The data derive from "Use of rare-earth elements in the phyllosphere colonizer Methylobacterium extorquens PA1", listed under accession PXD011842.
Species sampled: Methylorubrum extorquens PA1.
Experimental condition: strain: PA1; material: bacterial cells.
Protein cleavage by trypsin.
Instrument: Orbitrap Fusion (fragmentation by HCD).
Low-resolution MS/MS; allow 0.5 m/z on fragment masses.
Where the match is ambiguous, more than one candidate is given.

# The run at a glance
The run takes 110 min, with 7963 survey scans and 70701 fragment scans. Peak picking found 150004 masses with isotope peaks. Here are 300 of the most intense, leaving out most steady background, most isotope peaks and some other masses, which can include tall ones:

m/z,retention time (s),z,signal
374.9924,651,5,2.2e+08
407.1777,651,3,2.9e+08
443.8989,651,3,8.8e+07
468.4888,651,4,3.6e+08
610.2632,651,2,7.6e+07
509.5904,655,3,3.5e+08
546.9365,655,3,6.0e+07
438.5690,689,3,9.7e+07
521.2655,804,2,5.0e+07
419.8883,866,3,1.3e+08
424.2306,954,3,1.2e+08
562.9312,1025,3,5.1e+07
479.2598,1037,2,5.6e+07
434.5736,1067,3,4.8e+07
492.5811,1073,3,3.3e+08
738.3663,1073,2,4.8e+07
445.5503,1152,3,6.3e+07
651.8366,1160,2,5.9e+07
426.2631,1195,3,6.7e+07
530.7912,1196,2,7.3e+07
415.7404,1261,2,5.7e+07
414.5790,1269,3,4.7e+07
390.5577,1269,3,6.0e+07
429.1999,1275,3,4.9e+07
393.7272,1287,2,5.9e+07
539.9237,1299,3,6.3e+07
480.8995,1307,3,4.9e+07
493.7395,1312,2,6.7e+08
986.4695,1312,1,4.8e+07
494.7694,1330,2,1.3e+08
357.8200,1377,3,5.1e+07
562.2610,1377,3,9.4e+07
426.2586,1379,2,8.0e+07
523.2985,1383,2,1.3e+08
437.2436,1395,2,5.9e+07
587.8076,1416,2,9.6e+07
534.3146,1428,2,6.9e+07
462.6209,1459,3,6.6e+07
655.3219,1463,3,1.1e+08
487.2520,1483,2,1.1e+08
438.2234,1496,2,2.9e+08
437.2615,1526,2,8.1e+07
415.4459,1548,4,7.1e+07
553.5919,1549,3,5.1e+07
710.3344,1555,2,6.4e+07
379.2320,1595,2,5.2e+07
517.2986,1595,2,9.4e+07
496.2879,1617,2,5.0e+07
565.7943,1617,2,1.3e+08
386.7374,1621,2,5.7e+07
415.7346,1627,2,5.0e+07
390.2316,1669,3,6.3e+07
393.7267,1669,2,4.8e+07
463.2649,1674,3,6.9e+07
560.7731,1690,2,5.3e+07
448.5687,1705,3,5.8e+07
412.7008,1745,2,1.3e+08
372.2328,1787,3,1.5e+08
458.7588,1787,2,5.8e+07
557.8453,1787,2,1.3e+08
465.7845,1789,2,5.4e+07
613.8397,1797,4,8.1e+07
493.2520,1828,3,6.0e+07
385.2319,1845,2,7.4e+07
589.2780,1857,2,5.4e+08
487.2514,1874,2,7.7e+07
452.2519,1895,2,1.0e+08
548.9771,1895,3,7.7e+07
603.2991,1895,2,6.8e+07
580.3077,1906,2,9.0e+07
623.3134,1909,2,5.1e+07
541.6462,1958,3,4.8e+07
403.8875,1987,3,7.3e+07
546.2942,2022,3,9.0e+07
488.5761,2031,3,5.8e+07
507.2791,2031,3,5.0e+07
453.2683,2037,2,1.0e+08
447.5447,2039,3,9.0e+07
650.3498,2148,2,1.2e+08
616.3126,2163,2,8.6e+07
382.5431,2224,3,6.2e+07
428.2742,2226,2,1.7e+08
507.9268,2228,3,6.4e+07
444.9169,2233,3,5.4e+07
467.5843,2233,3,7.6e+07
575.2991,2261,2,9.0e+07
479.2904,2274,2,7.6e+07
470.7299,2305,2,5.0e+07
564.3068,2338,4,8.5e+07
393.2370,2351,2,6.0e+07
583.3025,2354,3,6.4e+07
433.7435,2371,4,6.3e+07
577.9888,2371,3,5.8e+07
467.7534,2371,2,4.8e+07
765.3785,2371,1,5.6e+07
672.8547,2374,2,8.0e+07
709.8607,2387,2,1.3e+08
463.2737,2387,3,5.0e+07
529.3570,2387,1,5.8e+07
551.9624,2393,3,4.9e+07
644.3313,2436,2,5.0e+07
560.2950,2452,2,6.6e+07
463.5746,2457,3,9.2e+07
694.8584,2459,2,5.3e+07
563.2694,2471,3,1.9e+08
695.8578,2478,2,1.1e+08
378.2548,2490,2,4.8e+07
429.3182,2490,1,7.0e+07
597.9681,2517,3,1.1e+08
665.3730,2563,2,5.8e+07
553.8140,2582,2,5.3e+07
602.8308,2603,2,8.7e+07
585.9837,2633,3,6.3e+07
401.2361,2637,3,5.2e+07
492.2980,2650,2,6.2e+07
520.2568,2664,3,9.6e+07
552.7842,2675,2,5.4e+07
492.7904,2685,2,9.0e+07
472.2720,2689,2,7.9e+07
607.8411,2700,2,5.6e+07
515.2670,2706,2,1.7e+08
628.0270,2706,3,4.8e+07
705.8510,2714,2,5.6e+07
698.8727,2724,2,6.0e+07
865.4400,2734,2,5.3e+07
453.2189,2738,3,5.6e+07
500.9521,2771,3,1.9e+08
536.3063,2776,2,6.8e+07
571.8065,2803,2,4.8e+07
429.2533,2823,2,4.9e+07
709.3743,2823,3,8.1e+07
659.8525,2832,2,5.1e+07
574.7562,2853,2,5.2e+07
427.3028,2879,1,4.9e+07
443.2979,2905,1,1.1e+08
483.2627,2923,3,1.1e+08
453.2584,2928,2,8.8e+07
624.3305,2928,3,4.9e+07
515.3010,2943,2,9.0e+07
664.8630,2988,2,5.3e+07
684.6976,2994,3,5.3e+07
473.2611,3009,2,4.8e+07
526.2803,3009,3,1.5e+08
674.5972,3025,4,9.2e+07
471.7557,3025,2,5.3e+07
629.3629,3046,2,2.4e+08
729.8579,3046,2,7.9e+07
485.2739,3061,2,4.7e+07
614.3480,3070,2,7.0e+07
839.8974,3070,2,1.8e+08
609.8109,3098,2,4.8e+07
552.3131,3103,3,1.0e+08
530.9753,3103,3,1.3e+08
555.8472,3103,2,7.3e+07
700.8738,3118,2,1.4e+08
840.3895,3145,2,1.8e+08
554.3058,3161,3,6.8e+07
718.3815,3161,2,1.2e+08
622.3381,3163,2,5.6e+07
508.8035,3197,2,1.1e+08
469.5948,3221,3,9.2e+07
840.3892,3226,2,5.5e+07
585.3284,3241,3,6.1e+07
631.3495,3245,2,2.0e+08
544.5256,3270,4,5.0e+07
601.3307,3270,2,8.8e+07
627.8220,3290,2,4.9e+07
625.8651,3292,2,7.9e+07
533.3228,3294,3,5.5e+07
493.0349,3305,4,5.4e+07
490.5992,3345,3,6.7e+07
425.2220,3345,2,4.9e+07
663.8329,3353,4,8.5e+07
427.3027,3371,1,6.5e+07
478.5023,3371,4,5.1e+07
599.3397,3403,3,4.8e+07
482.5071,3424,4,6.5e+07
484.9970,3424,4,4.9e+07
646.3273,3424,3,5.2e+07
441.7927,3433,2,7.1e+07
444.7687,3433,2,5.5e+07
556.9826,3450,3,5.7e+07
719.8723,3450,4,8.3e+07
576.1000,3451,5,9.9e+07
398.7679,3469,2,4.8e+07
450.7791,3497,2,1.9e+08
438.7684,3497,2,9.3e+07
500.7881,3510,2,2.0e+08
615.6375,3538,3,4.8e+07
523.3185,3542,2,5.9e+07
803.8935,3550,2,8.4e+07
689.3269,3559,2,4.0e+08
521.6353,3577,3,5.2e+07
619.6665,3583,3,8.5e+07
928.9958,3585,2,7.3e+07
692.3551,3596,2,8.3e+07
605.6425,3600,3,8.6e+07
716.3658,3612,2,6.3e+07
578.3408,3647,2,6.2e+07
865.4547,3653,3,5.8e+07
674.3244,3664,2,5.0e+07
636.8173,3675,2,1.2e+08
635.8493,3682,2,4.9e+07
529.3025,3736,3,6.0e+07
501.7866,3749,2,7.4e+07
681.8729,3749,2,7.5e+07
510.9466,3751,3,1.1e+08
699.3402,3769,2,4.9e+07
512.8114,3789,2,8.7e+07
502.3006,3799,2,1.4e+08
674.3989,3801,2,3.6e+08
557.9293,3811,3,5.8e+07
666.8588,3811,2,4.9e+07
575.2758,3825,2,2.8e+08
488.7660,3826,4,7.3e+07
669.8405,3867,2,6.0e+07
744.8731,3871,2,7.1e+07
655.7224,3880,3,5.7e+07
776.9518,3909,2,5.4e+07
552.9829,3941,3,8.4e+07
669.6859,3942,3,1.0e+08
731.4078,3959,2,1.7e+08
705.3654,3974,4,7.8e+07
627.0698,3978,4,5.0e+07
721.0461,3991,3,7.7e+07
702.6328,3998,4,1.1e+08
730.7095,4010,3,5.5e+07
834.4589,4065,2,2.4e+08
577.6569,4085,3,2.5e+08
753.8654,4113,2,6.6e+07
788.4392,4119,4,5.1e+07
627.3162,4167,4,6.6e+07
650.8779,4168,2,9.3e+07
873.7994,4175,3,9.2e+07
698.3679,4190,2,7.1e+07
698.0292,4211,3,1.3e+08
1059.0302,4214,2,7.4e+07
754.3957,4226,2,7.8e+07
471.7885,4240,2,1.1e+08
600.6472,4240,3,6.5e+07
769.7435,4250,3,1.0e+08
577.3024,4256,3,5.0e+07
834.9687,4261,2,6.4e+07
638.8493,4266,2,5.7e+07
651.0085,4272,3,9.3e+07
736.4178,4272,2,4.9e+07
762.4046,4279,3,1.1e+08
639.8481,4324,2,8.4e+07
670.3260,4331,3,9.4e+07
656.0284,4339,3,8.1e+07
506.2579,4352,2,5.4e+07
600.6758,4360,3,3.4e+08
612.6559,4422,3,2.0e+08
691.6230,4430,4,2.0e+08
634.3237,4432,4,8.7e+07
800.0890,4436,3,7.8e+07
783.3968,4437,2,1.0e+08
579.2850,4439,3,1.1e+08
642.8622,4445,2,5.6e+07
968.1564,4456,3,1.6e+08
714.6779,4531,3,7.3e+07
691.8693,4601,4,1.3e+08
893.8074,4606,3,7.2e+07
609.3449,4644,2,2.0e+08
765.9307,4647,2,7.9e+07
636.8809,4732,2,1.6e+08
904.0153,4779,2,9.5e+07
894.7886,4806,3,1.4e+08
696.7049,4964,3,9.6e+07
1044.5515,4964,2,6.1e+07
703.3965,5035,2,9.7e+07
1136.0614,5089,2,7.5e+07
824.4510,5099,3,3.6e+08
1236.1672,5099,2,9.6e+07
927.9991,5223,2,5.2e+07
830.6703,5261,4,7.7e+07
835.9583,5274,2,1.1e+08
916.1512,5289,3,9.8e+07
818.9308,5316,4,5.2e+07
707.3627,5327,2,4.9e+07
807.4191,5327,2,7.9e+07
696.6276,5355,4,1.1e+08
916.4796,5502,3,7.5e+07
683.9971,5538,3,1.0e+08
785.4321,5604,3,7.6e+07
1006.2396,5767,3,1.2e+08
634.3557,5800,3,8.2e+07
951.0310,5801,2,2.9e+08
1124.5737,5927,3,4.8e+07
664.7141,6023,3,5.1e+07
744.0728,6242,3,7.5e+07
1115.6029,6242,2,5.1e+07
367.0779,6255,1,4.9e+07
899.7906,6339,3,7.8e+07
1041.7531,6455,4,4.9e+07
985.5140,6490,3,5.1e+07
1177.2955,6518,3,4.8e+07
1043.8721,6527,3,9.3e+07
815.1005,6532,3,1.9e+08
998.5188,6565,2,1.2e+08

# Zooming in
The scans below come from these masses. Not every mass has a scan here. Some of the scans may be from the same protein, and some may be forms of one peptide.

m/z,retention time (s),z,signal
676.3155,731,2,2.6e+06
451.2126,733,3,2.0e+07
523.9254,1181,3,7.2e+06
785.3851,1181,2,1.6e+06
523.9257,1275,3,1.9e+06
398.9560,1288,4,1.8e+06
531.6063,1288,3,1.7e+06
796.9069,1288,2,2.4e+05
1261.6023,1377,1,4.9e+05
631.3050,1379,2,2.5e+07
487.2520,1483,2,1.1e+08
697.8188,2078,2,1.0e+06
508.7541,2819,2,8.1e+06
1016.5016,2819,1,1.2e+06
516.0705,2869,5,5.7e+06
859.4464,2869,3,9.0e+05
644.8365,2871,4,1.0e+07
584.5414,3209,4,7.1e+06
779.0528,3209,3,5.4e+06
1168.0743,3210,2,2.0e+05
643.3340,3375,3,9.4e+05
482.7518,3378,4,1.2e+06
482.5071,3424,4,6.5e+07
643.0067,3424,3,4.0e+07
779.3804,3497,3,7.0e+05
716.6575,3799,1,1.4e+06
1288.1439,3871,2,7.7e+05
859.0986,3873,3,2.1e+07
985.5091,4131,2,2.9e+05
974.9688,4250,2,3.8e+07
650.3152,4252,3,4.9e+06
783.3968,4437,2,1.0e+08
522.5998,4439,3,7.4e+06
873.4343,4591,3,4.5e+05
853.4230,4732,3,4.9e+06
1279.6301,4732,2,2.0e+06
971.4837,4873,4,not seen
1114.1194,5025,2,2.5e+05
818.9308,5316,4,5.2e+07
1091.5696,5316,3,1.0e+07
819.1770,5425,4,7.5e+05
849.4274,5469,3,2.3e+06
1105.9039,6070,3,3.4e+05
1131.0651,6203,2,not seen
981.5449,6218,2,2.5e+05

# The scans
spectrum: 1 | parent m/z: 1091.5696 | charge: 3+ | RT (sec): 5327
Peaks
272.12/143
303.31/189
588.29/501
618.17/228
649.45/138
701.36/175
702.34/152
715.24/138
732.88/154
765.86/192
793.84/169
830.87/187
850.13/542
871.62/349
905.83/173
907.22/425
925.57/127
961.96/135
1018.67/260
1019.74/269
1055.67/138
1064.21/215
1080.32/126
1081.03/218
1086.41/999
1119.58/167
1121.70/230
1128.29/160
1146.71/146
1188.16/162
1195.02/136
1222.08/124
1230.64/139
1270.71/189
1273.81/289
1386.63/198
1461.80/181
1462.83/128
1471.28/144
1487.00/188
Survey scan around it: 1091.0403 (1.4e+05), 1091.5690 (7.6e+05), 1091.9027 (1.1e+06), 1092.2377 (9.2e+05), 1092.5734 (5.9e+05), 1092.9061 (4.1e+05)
Putative peptide: LTVDAVKEREEWELLNNSQFGLLGEVAGR
Reliability: probable
Fragment matches: 303.31 = y3, 588.29 = y6, 701.36 = y7, 793.84 = b13(2+), 850.13 = b14(2+), 871.62 = y9, 925.57 = y24(3+), 1018.67 = y10, 1064.21 = b18(2+), 1128.29 = b19(2+), 1146.71 = y11, 1270.71 = b11, 1273.81 = y22(2+), 1461.80 = y14, 1462.83 = y14 iso1, 1471.28 = y26-H2O(2+)

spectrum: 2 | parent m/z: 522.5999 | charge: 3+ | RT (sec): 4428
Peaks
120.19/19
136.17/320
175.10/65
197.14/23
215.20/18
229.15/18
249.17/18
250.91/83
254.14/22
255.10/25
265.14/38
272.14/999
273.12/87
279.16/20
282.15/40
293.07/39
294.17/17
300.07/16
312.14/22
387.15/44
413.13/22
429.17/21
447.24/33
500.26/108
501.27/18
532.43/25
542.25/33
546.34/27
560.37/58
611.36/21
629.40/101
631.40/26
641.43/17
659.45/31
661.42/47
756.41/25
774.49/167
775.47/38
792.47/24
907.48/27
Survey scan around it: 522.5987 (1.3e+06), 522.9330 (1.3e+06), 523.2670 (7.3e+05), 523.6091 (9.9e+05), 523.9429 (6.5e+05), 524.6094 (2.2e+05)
Putative peptide: LPTTFVDYEIDPR
Reliability: confident
Fragment matches: 120.19 = F immonium, 136.17 = Y immonium, 175.10 = y1, 250.91 = y4(2+), 254.14 = y2-H2O, 255.10 = y2-NH3, 272.14 = y2, 312.14 = b3, 500.26 = y4, 501.27 = y4 iso1, 560.37 = b5, 611.36 = y5-H2O, 629.40 = y5, 659.45 = b6, 756.41 = b7-H2O, 774.49 = b7, 775.47 = b7 iso1, 792.47 = y6, 907.48 = y7

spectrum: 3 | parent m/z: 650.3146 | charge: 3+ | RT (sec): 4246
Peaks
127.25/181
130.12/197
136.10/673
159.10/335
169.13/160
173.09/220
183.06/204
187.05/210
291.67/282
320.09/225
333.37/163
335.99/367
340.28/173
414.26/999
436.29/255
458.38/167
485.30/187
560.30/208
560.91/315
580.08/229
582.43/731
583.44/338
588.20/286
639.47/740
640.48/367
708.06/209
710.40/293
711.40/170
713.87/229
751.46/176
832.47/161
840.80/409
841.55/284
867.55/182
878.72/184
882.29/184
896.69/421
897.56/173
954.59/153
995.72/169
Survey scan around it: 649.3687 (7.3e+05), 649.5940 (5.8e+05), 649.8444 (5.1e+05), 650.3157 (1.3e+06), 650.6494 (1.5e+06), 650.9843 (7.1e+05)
Putative peptide: GDYFGDDALVGEAGPAPAVK
Reliability: confident
Fragment matches: 130.12 = y1-NH3, 136.10 = Y immonium, 159.10 = y3(2+), 173.09 = b2, 291.67 = y6(2+), 335.99 = b3, 414.26 = y4, 485.30 = y5, 582.43 = y6, 583.44 = y6 iso1, 639.47 = y7, 640.48 = y7 iso1, 710.40 = y8, 711.40 = y8 iso1, 896.69 = y10, 897.56 = y10 iso1, 954.59 = b9, 995.72 = y11

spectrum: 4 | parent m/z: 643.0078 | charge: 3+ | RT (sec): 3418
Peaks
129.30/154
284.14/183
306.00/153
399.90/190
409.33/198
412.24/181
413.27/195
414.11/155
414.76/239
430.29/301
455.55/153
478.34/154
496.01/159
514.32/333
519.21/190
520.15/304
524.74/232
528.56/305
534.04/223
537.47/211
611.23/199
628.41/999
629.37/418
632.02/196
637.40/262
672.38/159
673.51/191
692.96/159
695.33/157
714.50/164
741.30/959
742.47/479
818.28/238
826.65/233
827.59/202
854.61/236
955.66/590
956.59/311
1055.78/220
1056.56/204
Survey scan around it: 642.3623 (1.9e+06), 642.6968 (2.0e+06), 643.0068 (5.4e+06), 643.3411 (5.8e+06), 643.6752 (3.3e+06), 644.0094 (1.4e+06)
Putative peptide: EYHLSTIQTILNTHTR
Reliability: confident
Fragment matches: 399.90 = y10(3+), 412.24 = b3-H2O, 413.27 = y3, 430.29 = b3, 514.32 = y4, 528.56 = b9-H2O(2+), 537.47 = b9(2+), 628.41 = y5, 629.37 = y5 iso1, 637.40 = p-H2O(3+), 692.96 = y12(2+), 741.30 = y6, 742.47 = y6 iso1, 818.28 = y14(2+), 826.65 = b14(2+), 854.61 = y7, 955.66 = y8, 956.59 = y8 iso1

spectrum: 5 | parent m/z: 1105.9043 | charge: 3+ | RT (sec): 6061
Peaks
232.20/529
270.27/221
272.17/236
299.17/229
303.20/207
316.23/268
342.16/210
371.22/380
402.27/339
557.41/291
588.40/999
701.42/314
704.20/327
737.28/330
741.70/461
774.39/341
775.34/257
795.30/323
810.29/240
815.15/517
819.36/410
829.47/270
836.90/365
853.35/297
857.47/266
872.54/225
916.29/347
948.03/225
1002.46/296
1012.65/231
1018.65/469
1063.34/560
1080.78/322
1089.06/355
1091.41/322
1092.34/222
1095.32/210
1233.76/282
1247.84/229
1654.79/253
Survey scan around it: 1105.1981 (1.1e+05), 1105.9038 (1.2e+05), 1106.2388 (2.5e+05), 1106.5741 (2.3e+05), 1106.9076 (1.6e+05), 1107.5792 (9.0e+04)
Putative peptide: (carb)-LTVDAVKEREEWELLNNSQFGLLGEVAGR
Reliability: unlikely
Other possibilities: LTVDAVK(carb)EREEWELLNNSQFGLLGEVAGR, unlikely
Same sequence; the site is what is uncertain.
Fragment matches under the best match: 232.20 = y2, 272.17 = b5(2+), 303.20 = y3, 402.27 = y4, 588.40 = y6, 701.42 = y7, 815.15 = b13(2+), 872.54 = b22(3+), 1002.46 = y18(2+), 1018.65 = y10, 1233.76 = y12

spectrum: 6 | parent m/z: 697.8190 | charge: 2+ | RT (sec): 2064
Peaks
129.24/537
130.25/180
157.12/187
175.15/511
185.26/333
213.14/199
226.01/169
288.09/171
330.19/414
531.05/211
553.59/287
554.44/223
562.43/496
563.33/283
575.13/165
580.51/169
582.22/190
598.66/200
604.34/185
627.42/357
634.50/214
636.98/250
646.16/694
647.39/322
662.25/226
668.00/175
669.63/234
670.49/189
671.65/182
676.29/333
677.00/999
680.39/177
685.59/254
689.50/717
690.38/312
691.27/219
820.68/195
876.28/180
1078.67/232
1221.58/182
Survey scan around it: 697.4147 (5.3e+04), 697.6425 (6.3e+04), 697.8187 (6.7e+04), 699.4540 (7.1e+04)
Putative peptide: (carb)-IDQYQEERDR
Reliability: probable
Fragment matches: 129.24 = a1, 157.12 = b1, 175.15 = y1, 562.43 = y8(2+), 575.13 = y4, 1221.58 = y9-NH3

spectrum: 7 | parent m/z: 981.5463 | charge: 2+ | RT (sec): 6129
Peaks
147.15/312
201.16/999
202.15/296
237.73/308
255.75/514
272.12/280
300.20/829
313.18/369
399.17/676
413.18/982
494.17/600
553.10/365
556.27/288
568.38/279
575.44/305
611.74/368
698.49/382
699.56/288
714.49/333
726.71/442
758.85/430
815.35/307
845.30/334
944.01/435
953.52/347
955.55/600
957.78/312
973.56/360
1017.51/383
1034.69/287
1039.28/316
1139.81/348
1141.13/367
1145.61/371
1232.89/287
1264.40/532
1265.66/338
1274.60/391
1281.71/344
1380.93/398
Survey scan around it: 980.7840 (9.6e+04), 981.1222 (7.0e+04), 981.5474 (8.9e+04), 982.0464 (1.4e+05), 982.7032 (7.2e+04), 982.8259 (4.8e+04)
Putative peptide: SLVIVADGTVELTLSGPYK
Reliability: possible
Fragment matches: 147.15 = y1, 201.16 = b2, 272.12 = a3, 300.20 = b3, 413.18 = b4, 698.49 = b7, 955.55 = b10, 1264.40 = y12

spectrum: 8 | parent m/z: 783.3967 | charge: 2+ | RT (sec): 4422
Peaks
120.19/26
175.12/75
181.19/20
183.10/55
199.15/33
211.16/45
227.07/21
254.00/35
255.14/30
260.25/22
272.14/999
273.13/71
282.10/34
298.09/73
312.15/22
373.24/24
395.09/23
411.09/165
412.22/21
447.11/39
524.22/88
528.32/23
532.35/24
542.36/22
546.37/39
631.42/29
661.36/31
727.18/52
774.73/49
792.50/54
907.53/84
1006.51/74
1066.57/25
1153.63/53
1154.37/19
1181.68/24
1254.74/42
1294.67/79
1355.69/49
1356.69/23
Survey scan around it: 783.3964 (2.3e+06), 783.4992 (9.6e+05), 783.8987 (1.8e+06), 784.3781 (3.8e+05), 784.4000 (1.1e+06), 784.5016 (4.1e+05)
The same neutral mass as scan 2, in a different charge state and at about the same time. Shared peaks include that scan's b3, y1, y2, y6 and y7.
Putative peptide: LPTTFVDYEIDPR
Reliability: confident
Fragment matches: 120.19 = F immonium, 175.12 = y1, 183.10 = a2, 211.16 = b2, 272.14 = y2, 312.15 = b3, 532.35 = a5, 542.36 = b5-H2O, 631.42 = a6, 792.50 = y6, 907.53 = y7, 1006.51 = y8, 1066.57 = b9, 1153.63 = y9, 1254.74 = y10, 1294.67 = b11, 1355.69 = y11, 1356.69 = y11 iso1

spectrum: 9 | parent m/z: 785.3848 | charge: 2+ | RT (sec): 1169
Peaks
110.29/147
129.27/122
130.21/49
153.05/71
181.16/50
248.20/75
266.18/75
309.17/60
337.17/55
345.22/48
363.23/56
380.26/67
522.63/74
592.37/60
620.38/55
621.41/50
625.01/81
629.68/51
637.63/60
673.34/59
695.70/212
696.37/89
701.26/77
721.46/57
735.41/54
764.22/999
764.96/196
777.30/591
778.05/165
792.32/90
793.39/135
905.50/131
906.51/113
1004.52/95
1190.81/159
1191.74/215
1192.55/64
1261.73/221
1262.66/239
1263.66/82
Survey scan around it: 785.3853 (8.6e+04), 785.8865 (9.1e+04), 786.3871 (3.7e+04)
Putative peptide: (carb)-HKAGEVIAEEGSSGR
Reliability: probable
Fragment matches: 110.29 = H immonium, 153.05 = a1, 181.16 = b1, 309.17 = b2, 363.23 = b3-NH3, 380.26 = b3, 592.37 = y6, 695.70 = y14(2+), 721.46 = y7, 777.30 = p-NH3(2+), 792.32 = y8, 905.50 = y9, 1004.52 = y10, 1190.81 = y12, 1261.73 = y13

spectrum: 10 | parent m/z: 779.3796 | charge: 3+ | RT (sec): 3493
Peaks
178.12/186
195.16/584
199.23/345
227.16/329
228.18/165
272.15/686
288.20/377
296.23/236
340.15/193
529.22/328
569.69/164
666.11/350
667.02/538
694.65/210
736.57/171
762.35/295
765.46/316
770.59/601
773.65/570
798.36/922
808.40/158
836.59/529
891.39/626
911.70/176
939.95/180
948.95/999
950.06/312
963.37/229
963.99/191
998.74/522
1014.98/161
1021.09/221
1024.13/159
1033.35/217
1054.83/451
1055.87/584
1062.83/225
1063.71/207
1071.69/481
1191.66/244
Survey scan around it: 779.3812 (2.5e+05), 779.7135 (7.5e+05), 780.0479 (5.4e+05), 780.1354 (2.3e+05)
Putative peptide: GHTN(deam)SYGEQGIELLAVHAGEPR
Reliability: likely
Other possibilities: GHTNSYGEQ(deam)GIELLAVHAGEPR, unlikely
Same sequence; the site is what is uncertain.
Fragment matches under the best match: 195.16 = b2, 272.15 = y2, 296.23 = b3, 529.22 = y5, 666.11 = y6, 694.65 = b13(2+), 736.57 = y14-H2O(2+), 765.46 = y7, 773.65 = p-H2O(3+), 836.59 = y8, 939.95 = b18(2+), 963.37 = y18(2+), 1021.09 = y19(2+), 1024.13 = b20-H2O(2+), 1033.35 = b20(2+), 1062.83 = y10 or y20-H2O(2+), 1071.69 = y20(2+), 1191.66 = y11

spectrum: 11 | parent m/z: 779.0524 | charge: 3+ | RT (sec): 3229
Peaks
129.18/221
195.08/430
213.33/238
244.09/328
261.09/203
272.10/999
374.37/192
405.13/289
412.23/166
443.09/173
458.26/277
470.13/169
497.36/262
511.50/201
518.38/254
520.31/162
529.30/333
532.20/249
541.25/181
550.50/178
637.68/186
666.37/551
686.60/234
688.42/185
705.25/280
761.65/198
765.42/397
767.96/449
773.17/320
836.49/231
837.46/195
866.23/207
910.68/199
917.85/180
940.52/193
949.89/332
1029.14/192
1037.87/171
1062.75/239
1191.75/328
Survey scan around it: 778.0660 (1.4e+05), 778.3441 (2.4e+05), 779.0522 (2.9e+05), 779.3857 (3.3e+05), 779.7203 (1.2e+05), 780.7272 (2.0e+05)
Putative peptide: GHTNSYGEQGIELLAVHAGEPR
Reliability: confident
Fragment matches: 195.08 = b2, 272.10 = y2, 458.26 = y4, 497.36 = b5 or y14(3+), 529.30 = y5, 637.68 = b12(2+), 666.37 = y6, 765.42 = y7, 773.17 = p-H2O(3+), 836.49 = y8, 1062.75 = y10 or y20-NH3(2+), 1191.75 = y11

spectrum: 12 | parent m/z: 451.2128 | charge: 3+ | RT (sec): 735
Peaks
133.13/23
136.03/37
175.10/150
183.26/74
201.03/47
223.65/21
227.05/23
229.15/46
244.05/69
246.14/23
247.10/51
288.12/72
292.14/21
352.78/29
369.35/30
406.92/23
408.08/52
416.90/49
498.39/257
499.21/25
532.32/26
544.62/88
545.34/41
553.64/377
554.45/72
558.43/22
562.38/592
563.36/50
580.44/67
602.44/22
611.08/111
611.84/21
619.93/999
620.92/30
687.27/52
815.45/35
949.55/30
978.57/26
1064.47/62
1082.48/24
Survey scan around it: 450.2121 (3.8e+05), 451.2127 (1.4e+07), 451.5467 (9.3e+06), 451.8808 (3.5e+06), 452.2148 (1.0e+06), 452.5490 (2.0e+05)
Putative peptide: IDQYQEERDR
Reliability: confident
Fragment matches: 136.03 = Y immonium, 175.10 = y1, 201.03 = a2, 223.65 = y3(2+), 229.15 = b2, 288.12 = y4(2+), 352.78 = y5(2+), 416.90 = y6(2+), 498.39 = y7(2+), 553.64 = y8-H2O(2+) or y8-NH3(2+), 562.38 = y8(2+), 611.08 = y9-H2O(2+), 619.93 = y9(2+), 687.27 = y5-NH3

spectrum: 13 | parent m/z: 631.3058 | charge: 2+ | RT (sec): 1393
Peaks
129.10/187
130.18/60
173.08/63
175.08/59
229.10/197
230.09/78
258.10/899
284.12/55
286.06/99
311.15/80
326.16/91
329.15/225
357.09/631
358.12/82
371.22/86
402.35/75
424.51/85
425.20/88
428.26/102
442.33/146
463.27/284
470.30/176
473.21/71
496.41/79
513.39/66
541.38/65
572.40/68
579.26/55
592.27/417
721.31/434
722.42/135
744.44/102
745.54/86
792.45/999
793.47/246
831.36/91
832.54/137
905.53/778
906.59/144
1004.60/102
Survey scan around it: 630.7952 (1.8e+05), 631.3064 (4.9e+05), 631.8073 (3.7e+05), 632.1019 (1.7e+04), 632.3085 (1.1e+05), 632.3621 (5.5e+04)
Against scan 9, the neutral mass is about 308.16 Da lighter. Shared peaks include scan 9's y6, y7, y8, y9 and y10.
Putative peptide: AGEVIAEEGSSGR
Reliability: confident
Fragment matches: 129.10 = b2, 175.08 = y1, 258.10 = b3, 329.15 = a4, 357.09 = b4, 358.12 = b4 iso1, 442.33 = a5, 463.27 = y5, 470.30 = b5, 513.39 = a6, 541.38 = b6, 592.27 = y6, 721.31 = y7, 722.42 = y7 iso1, 792.45 = y8, 793.47 = y8 iso1, 905.53 = y9, 906.59 = y9 iso1, 1004.60 = y10

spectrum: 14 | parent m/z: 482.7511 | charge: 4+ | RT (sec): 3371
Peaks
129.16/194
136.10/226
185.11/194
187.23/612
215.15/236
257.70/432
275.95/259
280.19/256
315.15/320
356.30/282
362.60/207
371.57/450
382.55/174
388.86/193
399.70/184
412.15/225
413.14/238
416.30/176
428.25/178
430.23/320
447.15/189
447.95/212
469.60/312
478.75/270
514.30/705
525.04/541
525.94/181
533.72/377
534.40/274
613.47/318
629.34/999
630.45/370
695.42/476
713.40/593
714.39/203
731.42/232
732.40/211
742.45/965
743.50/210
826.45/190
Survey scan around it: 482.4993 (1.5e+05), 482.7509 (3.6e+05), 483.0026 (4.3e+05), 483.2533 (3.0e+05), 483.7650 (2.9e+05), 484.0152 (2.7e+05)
Against scan 4, the neutral mass is about 0.97 Da heavier. The peaks in common include that scan's b3, y3 and y4.
Putative peptide: EYHLSTIQTILN(deam)THTR
Reliability: confident
Fragment matches: 136.10 = Y immonium, 257.70 = y4(2+), 315.15 = y5(2+), 412.15 = b3-H2O, 413.14 = y3, 430.23 = b3, 514.30 = y4, 629.34 = y5, 630.45 = y5 iso1, 713.40 = b6-H2O, 714.39 = b6-H2O iso1, 731.42 = b6, 742.45 = y6, 743.50 = y6 iso1, 826.45 = b7-H2O

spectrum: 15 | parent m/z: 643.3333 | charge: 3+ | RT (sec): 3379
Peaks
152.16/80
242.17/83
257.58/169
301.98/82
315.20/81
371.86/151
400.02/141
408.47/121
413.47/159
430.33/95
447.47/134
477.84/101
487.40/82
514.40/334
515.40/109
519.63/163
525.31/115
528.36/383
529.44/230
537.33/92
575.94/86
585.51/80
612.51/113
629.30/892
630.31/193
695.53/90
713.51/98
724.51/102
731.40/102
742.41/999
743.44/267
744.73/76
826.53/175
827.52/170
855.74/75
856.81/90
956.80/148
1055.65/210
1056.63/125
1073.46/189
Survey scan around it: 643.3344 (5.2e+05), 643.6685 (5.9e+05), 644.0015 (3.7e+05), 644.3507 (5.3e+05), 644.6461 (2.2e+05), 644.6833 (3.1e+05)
The same neutral mass as scan 14, in a different charge state and at about the same time. Shared peaks include that scan's b3, b6, y3, y4, y5, y5(2+) and y6.
Putative peptide: EYHLSTIQTILN(deam)THTR
Reliability: confident
Fragment matches: 315.20 = y5(2+), 371.86 = y6(2+), 400.02 = y10(3+), 413.47 = y3, 430.33 = b3, 477.84 = b8-H2O(2+), 514.40 = y4, 515.40 = y4 iso1, 525.31 = b4-H2O, 528.36 = b9-H2O(2+), 537.33 = b9(2+), 629.30 = y5, 713.51 = b6-H2O, 724.51 = y6-H2O, 731.40 = b6, 742.41 = y6, 743.44 = y6 iso1, 826.53 = b7-H2O, 855.74 = y7, 1055.65 = b9-H2O, 1056.63 = b9-H2O iso1, 1073.46 = b9

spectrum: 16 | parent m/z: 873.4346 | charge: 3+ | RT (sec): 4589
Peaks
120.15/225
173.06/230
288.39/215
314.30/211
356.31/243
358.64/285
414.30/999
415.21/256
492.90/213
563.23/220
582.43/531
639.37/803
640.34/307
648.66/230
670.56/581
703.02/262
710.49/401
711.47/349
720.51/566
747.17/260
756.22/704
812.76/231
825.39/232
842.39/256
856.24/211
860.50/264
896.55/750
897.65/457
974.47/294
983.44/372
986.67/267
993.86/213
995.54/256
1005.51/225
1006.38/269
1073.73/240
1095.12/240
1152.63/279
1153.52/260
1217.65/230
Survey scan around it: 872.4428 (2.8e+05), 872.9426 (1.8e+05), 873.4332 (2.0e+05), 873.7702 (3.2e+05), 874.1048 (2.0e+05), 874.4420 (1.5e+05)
Putative peptide: unidentified

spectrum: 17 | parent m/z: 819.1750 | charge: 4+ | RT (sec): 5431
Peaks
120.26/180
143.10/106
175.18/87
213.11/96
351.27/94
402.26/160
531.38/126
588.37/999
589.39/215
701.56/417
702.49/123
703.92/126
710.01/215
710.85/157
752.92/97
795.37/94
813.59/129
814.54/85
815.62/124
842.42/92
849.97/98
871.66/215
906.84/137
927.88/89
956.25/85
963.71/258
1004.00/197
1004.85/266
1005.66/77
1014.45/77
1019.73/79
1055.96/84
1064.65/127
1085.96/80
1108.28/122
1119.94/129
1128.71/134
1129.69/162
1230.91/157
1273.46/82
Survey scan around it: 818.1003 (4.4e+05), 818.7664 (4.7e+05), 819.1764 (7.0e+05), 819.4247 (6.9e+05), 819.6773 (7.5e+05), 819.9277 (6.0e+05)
Putative peptide: LTVDAVKEREEWELLN(deam)NSQFGLLGEVAGR
Reliability: unlikely
Other possibilities: LTVDAVKEREEWELLNN(deam)SQFGLLGEVAGR, unlikely
Same sequence; the site is what is uncertain.
Fragment matches under the best match: 120.26 = F immonium, 175.18 = y1, 351.27 = y7(2+), 402.26 = y4, 531.38 = y5, 588.37 = y6, 589.39 = y6 iso1, 701.56 = y7, 702.49 = y7 iso1, 752.92 = b19(3+), 849.97 = b14(2+) or y22(3+), 871.66 = y9, 906.84 = b15(2+), 1064.65 = b18(2+), 1128.71 = b19(2+) or y11-H2O, 1129.69 = y11-NH3, 1230.91 = b21(2+)

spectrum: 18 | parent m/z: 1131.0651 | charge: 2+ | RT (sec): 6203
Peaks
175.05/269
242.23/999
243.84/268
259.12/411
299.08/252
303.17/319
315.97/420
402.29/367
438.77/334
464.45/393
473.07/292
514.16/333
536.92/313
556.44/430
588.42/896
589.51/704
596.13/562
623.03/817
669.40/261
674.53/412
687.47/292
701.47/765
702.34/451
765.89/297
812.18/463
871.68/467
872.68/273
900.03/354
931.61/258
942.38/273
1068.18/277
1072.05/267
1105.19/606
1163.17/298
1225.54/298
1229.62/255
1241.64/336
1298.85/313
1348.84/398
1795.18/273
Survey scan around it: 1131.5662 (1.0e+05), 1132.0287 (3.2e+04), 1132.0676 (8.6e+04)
Relative to scan 1, the neutral mass is about 1011.57 Da lighter. Recurring here: scan 1's y3, y6, y7 and y9. Moved by the same mass: that scan's b11 to 259.12 (b2 here).
Putative peptide: EEWELLNNSQFGLLGEVAGR
Reliability: probable
Fragment matches: 175.05 = y1, 259.12 = b2, 303.17 = y3, 402.29 = y4, 588.42 = y6, 669.40 = b5-H2O, 674.53 = y13(2+), 687.47 = b5, 701.47 = y7, 702.34 = y7 iso1, 871.68 = y9, 872.68 = y9 iso1, 1225.54 = b10-H2O

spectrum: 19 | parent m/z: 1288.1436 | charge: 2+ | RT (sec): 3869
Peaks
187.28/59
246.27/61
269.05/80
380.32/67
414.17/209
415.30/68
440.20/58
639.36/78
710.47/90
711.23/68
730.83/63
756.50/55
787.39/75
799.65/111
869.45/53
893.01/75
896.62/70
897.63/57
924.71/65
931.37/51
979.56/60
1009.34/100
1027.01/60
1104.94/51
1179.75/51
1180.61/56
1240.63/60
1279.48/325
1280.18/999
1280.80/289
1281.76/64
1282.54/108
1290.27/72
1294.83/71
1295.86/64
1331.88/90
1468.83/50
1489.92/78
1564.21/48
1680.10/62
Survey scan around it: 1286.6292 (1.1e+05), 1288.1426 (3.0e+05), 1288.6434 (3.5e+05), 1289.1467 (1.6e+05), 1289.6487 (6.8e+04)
Compared with scan 3, this peptide measures about 626.35 Da heavier. The peaks in common include that scan's y4, y7, y8 and y10. Shifted by that mass: scan 3's b2 to 799.65 (b8 here).
Putative peptide: QGLATRGDYFGDDALVGEAGPAPAVK
Reliability: probable
Fragment matches: 246.27 = y2, 414.17 = y4, 415.30 = y4 iso1, 639.36 = y7, 710.47 = y8, 799.65 = b8, 896.62 = y10, 1179.75 = y13, 1279.48 = p-H2O(2+), 1294.83 = y14, 1295.86 = y14 iso1, 1680.10 = b16

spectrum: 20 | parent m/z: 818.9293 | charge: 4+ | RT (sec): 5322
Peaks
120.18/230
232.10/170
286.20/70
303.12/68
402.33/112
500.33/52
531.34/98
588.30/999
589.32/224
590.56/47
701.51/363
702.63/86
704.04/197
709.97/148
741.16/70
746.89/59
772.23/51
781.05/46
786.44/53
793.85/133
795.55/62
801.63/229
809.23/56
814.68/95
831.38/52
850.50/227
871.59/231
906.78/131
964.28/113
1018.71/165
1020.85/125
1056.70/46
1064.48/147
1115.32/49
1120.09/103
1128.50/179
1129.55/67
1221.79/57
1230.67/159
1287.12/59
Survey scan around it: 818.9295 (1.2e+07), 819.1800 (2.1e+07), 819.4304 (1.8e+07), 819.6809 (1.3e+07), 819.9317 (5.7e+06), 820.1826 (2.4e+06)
Same neutral mass as scan 1, in a different charge state and at about the same time. Recurring here: that scan's b13(2+), b18(2+), b19(2+), y3, y6, y7, y9 and y10.
Putative peptide: LTVDAVKEREEWELLNNSQFGLLGEVAGR
Reliability: confident
Fragment matches: 120.18 = F immonium, 232.10 = y2, 303.12 = y3, 402.33 = y4, 500.33 = b5, 531.34 = y5, 588.30 = y6, 589.32 = y6 iso1, 701.51 = y7, 702.63 = y7 iso1, 709.97 = b18(3+), 793.85 = b13(2+), 801.63 = b20(3+), 871.59 = y9, 906.78 = b15(2+), 1018.71 = y10, 1020.85 = b17(2+), 1064.48 = b18(2+), 1128.50 = b19(2+)

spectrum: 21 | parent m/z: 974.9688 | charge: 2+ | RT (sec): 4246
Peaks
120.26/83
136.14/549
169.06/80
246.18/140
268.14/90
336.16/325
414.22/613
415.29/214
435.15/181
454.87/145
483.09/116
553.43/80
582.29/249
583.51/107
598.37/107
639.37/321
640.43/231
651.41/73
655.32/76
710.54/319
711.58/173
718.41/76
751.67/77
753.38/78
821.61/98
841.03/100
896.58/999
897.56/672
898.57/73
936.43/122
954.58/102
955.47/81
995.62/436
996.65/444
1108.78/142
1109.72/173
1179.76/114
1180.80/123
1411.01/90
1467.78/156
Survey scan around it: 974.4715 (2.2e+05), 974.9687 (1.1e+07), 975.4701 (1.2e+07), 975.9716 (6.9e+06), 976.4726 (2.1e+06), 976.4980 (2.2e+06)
Same neutral mass as scan 3, at another charge and at about the same time. Recurring here: that scan's b3, b9, y4, y6, y7, y8, y10 and y11.
Putative peptide: GDYFGDDALVGEAGPAPAVK
Reliability: confident
Fragment matches: 120.26 = F immonium, 136.14 = Y immonium, 246.18 = y2, 336.16 = b3, 414.22 = y4, 415.29 = y4 iso1, 483.09 = b4, 582.29 = y6, 639.37 = y7, 655.32 = b6, 710.54 = y8, 711.58 = y8 iso1, 753.38 = b7-NH3, 821.61 = y9-H2O, 841.03 = b8, 896.58 = y10, 897.56 = y10 iso1, 936.43 = b9-H2O, 954.58 = b9, 995.62 = y11, 1108.78 = y12, 1179.76 = y13

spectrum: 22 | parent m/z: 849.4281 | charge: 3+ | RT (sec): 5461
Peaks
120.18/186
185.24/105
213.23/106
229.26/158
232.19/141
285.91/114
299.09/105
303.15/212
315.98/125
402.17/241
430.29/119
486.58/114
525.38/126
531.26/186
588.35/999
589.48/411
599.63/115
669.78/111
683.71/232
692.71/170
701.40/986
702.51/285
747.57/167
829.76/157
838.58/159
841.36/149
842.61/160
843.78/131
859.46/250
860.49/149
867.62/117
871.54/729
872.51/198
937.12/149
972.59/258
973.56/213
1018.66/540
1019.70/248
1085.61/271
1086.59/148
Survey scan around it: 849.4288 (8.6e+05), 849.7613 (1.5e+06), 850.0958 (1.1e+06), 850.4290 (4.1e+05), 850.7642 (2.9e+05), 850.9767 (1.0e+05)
Relative to scan 18, the neutral mass is about 285.15 Da heavier. Shared peaks include scan 18's y3, y4, y6, y7 and y9. Moved by the same mass: that scan's b5 to 972.59 (b7 here).
Putative peptide: EREEWELLNNSQFGLLGEVAGR
Reliability: confident
Fragment matches: 120.18 = F immonium, 232.19 = y2, 303.15 = y3, 402.17 = y4, 430.29 = b6(2+), 531.26 = y5, 588.35 = y6, 589.48 = y6 iso1, 701.40 = y7, 702.51 = y7 iso1, 838.58 = b13(2+), 841.36 = b6-H2O, 859.46 = b6, 860.49 = b6 iso1, 871.54 = y9, 872.51 = y9 iso1, 972.59 = b7, 1018.66 = y10, 1019.70 = y10 iso1, 1085.61 = b8, 1086.59 = b8 iso1

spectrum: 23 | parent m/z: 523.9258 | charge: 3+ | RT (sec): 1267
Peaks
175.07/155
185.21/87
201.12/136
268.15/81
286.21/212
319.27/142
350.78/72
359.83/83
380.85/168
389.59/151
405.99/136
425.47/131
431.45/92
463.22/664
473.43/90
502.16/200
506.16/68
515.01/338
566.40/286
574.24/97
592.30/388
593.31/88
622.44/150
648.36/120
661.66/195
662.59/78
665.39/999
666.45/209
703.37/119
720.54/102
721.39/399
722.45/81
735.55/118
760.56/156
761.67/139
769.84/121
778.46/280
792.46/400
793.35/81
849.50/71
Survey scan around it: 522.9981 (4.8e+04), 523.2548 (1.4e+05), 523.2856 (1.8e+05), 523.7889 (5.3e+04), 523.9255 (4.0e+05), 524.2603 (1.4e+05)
Putative peptide: (carb)-HKAGEVIAEEGSSGR
Reliability: possible
Other possibilities: HK(carb)AGEVIAEEGSSGR, unlikely
Same sequence; the site is what is uncertain.
Fragment matches under the best match: 175.07 = y1, 319.27 = y3, 380.85 = b7-H2O(2+), 425.47 = b8(2+), 463.22 = y5, 566.40 = b5, 592.30 = y6, 593.31 = y6 iso1, 648.36 = b6-NH3, 665.39 = b6, 666.45 = b6 iso1, 721.39 = y7, 722.45 = y7 iso1, 778.46 = b7, 792.46 = y8, 793.35 = y8 iso1, 849.50 = b8

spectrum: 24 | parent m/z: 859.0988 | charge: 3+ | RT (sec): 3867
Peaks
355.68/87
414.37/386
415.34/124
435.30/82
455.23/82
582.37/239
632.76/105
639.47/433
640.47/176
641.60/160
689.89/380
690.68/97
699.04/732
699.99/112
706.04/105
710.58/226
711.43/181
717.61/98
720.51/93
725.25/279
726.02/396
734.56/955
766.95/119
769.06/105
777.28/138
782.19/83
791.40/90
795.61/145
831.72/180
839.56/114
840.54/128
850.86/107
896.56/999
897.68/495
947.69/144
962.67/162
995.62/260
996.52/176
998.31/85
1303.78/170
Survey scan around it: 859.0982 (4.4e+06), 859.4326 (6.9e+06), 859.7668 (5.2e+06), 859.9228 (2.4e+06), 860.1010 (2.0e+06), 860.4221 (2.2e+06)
The same neutral mass as scan 19, in a different charge state and at about the same time. Shared peaks include that scan's y4, y7, y8 and y10.
Putative peptide: QGLATRGDYFGDDALVGEAGPAPAVK
Reliability: probable
Fragment matches: 414.37 = y4, 415.34 = y4 iso1, 582.37 = y6, 639.47 = y7, 640.47 = y7 iso1, 689.89 = b13-H2O(2+), 699.04 = b13(2+), 710.58 = y8, 734.56 = b14(2+), 831.72 = b16-H2O(2+), 839.56 = y9, 840.54 = b16(2+), 896.56 = y10, 897.68 = y10 iso1, 962.67 = b9, 995.62 = y11, 996.52 = y11 iso1

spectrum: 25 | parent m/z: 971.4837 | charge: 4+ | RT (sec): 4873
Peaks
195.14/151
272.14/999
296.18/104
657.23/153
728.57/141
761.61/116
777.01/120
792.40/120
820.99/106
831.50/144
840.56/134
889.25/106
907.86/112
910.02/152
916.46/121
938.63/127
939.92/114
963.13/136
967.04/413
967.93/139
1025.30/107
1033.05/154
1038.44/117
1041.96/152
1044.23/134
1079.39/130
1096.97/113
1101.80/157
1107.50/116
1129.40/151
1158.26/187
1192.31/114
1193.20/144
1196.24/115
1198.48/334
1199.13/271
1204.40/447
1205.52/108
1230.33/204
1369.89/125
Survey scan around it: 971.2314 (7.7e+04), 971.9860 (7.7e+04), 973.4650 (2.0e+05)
Putative peptide: GHTNSYGEQGIELLAVHAGEPRLPTTFVDYEIDPR selected as M+1
Reliability: probable
Fragment matches: 195.14 = b2, 272.14 = y2, 296.18 = b3, 792.40 = y6, 910.02 = y15(2+), 939.92 = b18(2+), 967.04 = p-H2O(4+), 1038.44 = y18(2+), 1107.50 = y19(2+), 1129.40 = y30(3+), 1158.26 = y31(3+), 1192.31 = y21(2+), 1198.48 = b33-H2O(3+), 1204.40 = b33(3+), 1230.33 = y33(3+), 1369.89 = y24(2+)

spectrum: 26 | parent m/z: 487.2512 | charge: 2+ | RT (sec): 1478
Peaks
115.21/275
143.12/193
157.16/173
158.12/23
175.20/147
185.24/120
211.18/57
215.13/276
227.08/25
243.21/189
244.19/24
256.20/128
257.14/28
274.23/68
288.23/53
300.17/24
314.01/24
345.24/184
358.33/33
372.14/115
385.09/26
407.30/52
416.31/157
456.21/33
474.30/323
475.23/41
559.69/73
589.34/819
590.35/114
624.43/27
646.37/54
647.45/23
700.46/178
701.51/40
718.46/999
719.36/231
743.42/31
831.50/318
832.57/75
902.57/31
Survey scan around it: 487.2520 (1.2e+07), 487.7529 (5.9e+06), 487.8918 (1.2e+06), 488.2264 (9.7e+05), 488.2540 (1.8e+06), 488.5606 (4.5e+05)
Putative peptide: AAIEDEAVR
Reliability: confident
Fragment matches: 115.21 = a2, 143.12 = b2, 157.16 = y1-H2O, 175.20 = y1, 256.20 = b3, 274.23 = y2, 345.24 = y3, 407.30 = y7-H2O(2+), 416.31 = y7(2+), 456.21 = y4-H2O, 474.30 = y4, 475.23 = y4 iso1, 589.34 = y5, 590.35 = y5 iso1, 700.46 = b7 or y6-H2O, 718.46 = y6, 719.36 = y6 iso1, 831.50 = y7, 832.57 = y7 iso1, 902.57 = y8

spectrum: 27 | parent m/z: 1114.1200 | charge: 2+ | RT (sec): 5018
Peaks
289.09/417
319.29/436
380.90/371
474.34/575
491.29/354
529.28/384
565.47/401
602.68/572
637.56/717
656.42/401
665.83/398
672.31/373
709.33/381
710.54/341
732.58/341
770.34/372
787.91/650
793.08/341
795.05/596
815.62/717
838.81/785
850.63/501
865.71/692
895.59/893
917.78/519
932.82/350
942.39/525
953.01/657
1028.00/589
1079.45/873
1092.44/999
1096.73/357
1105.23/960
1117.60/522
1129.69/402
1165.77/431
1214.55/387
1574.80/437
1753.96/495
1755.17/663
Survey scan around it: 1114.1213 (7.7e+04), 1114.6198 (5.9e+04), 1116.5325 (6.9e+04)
Putative peptide: ALSAVTLLTLDRAAIEDEAVR
Reliability: possible
Fragment matches: 474.34 = y4, 565.47 = y10(2+), 656.42 = b7, 1105.23 = p-H2O(2+), 1129.69 = y10, 1753.96 = b17

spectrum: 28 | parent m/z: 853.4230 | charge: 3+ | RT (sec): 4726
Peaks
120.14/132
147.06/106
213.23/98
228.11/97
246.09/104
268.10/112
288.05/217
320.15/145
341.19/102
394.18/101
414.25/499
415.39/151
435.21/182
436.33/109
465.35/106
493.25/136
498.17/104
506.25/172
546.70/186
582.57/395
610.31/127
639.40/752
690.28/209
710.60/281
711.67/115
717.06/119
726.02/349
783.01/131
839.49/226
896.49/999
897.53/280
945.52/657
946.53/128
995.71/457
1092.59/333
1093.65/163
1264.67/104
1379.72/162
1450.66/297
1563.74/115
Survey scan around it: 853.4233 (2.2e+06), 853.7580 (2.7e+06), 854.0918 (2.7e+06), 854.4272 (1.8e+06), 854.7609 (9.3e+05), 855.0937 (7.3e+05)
Against scan 19, the neutral mass is about 17.03 Da lighter. Recurring here: scan 19's y2, y4, y7, y8 and y10.
Putative peptide: (pyro)-QGLATRGDYFGDDALVGEAGPAPAVK
Reliability: confident
Fragment matches: 120.14 = F immonium, 147.06 = y1, 228.11 = y2-H2O or b5(2+), 246.09 = y2, 320.15 = y7(2+), 414.25 = y4, 415.39 = y4 iso1, 546.70 = b10(2+), 582.57 = y6, 610.31 = b6, 639.40 = y7, 690.28 = b13(2+), 710.60 = y8, 711.67 = y8 iso1, 717.06 = b14-H2O(2+), 726.02 = b14(2+), 839.49 = y9, 896.49 = y10, 897.53 = y10 iso1, 945.52 = b9, 995.71 = y11, 1092.59 = b10, 1093.65 = b10 iso1, 1264.67 = b12, 1379.72 = b13, 1450.66 = b14, 1563.74 = b15

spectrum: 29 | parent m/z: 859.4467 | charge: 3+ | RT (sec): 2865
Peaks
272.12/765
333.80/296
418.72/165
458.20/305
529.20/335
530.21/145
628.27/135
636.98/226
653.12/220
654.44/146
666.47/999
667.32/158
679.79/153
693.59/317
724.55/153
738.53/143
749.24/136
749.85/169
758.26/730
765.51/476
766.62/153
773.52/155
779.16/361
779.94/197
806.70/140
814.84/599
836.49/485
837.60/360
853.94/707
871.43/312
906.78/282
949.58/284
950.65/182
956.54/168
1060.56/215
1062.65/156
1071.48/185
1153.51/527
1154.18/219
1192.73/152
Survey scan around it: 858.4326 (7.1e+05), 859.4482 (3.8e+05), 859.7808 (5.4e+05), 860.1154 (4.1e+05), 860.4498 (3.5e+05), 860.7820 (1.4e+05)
Compared with scan 11, this peptide measures about 241.18 Da heavier. Recurring here: scan 11's y2, y4, y5, y6, y7 and y8. Shifted by that mass, divided by the ion's charge: scan 11's b12(2+) to 758.26 (b14(2+) here).
Putative peptide: LKGHTNSYGEQGIELLAVHAGEPR
Reliability: confident
Fragment matches: 272.12 = y2, 333.80 = y6(2+), 418.72 = y8(2+), 458.20 = y4, 529.20 = y5, 530.21 = y5 iso1, 636.98 = b12(2+), 653.12 = y12(2+), 666.47 = y6, 667.32 = y6 iso1, 693.59 = b13(2+), 738.53 = b7, 758.26 = b14(2+), 765.51 = y7, 766.62 = y7 iso1, 779.16 = y22(3+), 814.84 = b15(2+), 836.49 = y8, 871.43 = b16(2+), 906.78 = b17(2+), 949.58 = y9, 950.65 = y9 iso1, 1062.65 = y10, 1071.48 = y20(2+), 1153.51 = b22(2+), 1192.73 = b23-H2O(2+)

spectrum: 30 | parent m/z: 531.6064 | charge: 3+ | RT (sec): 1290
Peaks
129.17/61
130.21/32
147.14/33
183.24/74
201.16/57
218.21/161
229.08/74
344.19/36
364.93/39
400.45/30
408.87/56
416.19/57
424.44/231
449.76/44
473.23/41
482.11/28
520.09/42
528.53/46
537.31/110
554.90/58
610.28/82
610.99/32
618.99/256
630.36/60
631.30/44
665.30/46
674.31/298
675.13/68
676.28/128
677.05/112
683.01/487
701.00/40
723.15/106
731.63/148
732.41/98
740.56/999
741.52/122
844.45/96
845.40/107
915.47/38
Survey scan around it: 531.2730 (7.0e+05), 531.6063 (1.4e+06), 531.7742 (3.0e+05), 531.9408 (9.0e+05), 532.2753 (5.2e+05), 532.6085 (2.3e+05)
Relative to scan 12, this peptide measures about 241.18 Da heavier. Shared peaks include scan 12's b2. Moved by the same mass, divided by the ion's charge: that scan's y1 to 416.19 (y3 here), y3(2+) to 344.19 (y5(2+) here), y4(2+) to 408.87 (y6(2+) here), y5(2+) to 473.23 (y7(2+) here), y6(2+) to 537.31 (y8(2+) here).
Putative peptide: IDQYQEERDRLK
Reliability: confident
Fragment matches: 129.17 = y1-H2O, 147.14 = y1, 201.16 = a2, 229.08 = b2, 344.19 = y5(2+), 408.87 = y6(2+), 416.19 = y3, 473.23 = y7(2+), 520.09 = b4, 537.31 = y8(2+), 610.28 = y9-NH3(2+) or y9-H2O(2+), 618.99 = y9(2+), 630.36 = b5-H2O, 674.31 = y10-NH3(2+) or y10-H2O(2+), 683.01 = y10(2+), 731.63 = y11-H2O(2+), 740.56 = y11(2+)

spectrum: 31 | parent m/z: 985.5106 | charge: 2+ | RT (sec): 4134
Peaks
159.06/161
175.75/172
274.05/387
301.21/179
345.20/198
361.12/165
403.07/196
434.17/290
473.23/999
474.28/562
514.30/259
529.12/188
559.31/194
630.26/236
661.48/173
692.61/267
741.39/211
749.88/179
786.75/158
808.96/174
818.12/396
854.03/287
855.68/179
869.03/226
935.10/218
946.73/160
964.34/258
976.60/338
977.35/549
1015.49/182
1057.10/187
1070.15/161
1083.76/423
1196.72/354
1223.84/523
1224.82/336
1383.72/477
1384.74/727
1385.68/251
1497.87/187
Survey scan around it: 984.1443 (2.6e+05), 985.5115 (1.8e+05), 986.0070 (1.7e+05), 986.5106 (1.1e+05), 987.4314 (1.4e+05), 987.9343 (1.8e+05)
Compared with scan 4, the neutral mass is about 43.01 Da heavier. Recurring here: that scan's y4, y6 and y14(2+). Moved by the same mass: scan 4's b3 to 473.23.
Putative peptide: (carb)-EYHLSTIQTILNTHTR
Reliability: likely
Fragment matches: 473.23 = b3, 514.30 = y4, 741.39 = y6, 808.96 = y14-H2O(2+), 818.12 = y14(2+), 976.60 = p-H2O(2+), 977.35 = p-NH3(2+), 1015.49 = b8, 1083.76 = y9, 1196.72 = y10, 1384.74 = y12, 1385.68 = y12 iso1, 1497.87 = y13

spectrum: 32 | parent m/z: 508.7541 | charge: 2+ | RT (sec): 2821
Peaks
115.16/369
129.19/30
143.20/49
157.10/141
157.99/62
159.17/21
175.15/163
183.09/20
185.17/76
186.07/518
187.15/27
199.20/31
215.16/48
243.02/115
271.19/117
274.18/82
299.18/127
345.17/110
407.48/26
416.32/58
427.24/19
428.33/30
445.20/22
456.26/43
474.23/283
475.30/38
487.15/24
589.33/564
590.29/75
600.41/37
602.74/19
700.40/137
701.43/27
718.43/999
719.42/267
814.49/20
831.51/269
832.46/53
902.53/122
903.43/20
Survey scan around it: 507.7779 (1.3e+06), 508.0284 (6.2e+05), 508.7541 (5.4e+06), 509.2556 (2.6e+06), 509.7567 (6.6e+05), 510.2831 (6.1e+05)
Relative to scan 26, this peptide measures about 43.01 Da heavier. The peaks in common include that scan's y2, y3, y4, y5, y6, y7, y7(2+) and y8. Moved by the same mass: that scan's b2 to 186.07, b3 to 299.18.
Putative peptide: (carb)-AAIEDEAVR
Reliability: probable
Fragment matches: 115.16 = b1, 157.10 = y1-H2O, 175.15 = y1, 186.07 = b2, 271.19 = a3, 274.18 = y2, 299.18 = b3, 345.17 = y3, 416.32 = y7(2+), 428.33 = b4, 456.26 = y4-H2O, 474.23 = y4, 475.30 = y4 iso1, 589.33 = y5, 590.29 = y5 iso1, 700.40 = y6-H2O, 718.43 = y6, 719.42 = y6 iso1, 831.51 = y7, 832.46 = y7 iso1, 902.53 = y8, 903.43 = y8 iso1

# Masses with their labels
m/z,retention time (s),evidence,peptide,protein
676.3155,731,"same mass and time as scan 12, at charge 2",IDQYQEERDR,eshA
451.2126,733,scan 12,IDQYQEERDR,eshA
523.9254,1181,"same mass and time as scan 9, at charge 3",(carb)-HKAGEVIAEEGSSGR,eshA
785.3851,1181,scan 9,(carb)-HKAGEVIAEEGSSGR,eshA
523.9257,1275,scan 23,(carb)-HKAGEVIAEEGSSGR (site uncertain),eshA
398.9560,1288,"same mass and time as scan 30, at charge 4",IDQYQEERDRLK,eshA
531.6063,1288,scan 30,IDQYQEERDRLK,eshA
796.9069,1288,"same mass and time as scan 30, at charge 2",IDQYQEERDRLK,eshA
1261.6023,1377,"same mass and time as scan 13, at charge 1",AGEVIAEEGSSGR,eshA
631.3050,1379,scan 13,AGEVIAEEGSSGR,eshA
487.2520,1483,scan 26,AAIEDEAVR,eshA
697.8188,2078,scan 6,(carb)-IDQYQEERDR,eshA
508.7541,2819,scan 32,(carb)-AAIEDEAVR,eshA
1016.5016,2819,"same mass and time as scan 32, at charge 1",(carb)-AAIEDEAVR,eshA
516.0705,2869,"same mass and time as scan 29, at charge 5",LKGHTNSYGEQGIELLAVHAGEPR,eshA
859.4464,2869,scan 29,LKGHTNSYGEQGIELLAVHAGEPR,eshA
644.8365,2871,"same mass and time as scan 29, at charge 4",LKGHTNSYGEQGIELLAVHAGEPR,eshA
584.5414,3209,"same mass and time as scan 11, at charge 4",GHTNSYGEQGIELLAVHAGEPR,eshA
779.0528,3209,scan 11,GHTNSYGEQGIELLAVHAGEPR,eshA
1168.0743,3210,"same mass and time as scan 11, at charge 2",GHTNSYGEQGIELLAVHAGEPR,eshA
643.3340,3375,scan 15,EYHLSTIQTILN(deam)THTR,eshA
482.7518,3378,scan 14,EYHLSTIQTILN(deam)THTR,eshA
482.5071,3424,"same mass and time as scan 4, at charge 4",EYHLSTIQTILNTHTR,eshA
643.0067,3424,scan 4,EYHLSTIQTILNTHTR,eshA
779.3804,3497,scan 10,GHTN(deam)SYGEQGIELLAVHAGEPR (site uncertain),eshA
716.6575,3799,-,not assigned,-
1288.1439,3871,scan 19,QGLATRGDYFGDDALVGEAGPAPAVK,eshA
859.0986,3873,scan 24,QGLATRGDYFGDDALVGEAGPAPAVK,eshA
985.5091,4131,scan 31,(carb)-EYHLSTIQTILNTHTR (uncertain),"eshA, if the peptide is right"
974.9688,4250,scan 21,GDYFGDDALVGEAGPAPAVK,eshA
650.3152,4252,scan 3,GDYFGDDALVGEAGPAPAVK,eshA
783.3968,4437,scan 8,LPTTFVDYEIDPR,eshA
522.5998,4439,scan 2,LPTTFVDYEIDPR,eshA
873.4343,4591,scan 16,not assigned,-
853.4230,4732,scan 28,(pyro)-QGLATRGDYFGDDALVGEAGPAPAVK,eshA
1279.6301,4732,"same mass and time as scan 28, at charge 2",(pyro)-QGLATRGDYFGDDALVGEAGPAPAVK,eshA
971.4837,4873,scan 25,GHTNSYGEQGIELLAVHAGEPRLPTTFVDYEIDPR selected as M+1,eshA
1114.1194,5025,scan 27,ALSAVTLLTLDRAAIEDEAVR (uncertain),"eshA, if the peptide is right"
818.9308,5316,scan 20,LTVDAVKEREEWELLNNSQFGLLGEVAGR,eshA
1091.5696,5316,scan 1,LTVDAVKEREEWELLNNSQFGLLGEVAGR,eshA
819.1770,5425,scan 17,LTVDAVKEREEWELLN(deam)NSQFGLLGEVAGR (only a guess),"eshA, if the peptide is right"
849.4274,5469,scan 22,EREEWELLNNSQFGLLGEVAGR,eshA
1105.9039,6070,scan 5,(carb)-LTVDAVKEREEWELLNNSQFGLLGEVAGR (only a guess),"eshA, if the peptide is right"
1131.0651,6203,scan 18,EEWELLNNSQFGLLGEVAGR,eshA
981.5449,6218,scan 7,SLVIVADGTVELTLSGPYK (only a guess),"eshA, if the peptide is right"

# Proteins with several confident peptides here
- Scans 1, 2, 3, 4, 6, 8, 9, 10, 11, 12, 13, 14, 15, 18, 19, 20, 21, 22, 23, 24, 25, 26, 28, 29, 30 and 32: 15 peptides of Cyclic nucleotide-binding domain-containing protein (eshA, A0A1P8QJB3, Methylorubrum extorquens). These scans cover residues 105-119, 143-168, 181-189, 192-254 and 272-300 of its 463 residues. Scans 5, 7, 17, 27 and 31 may belong here too.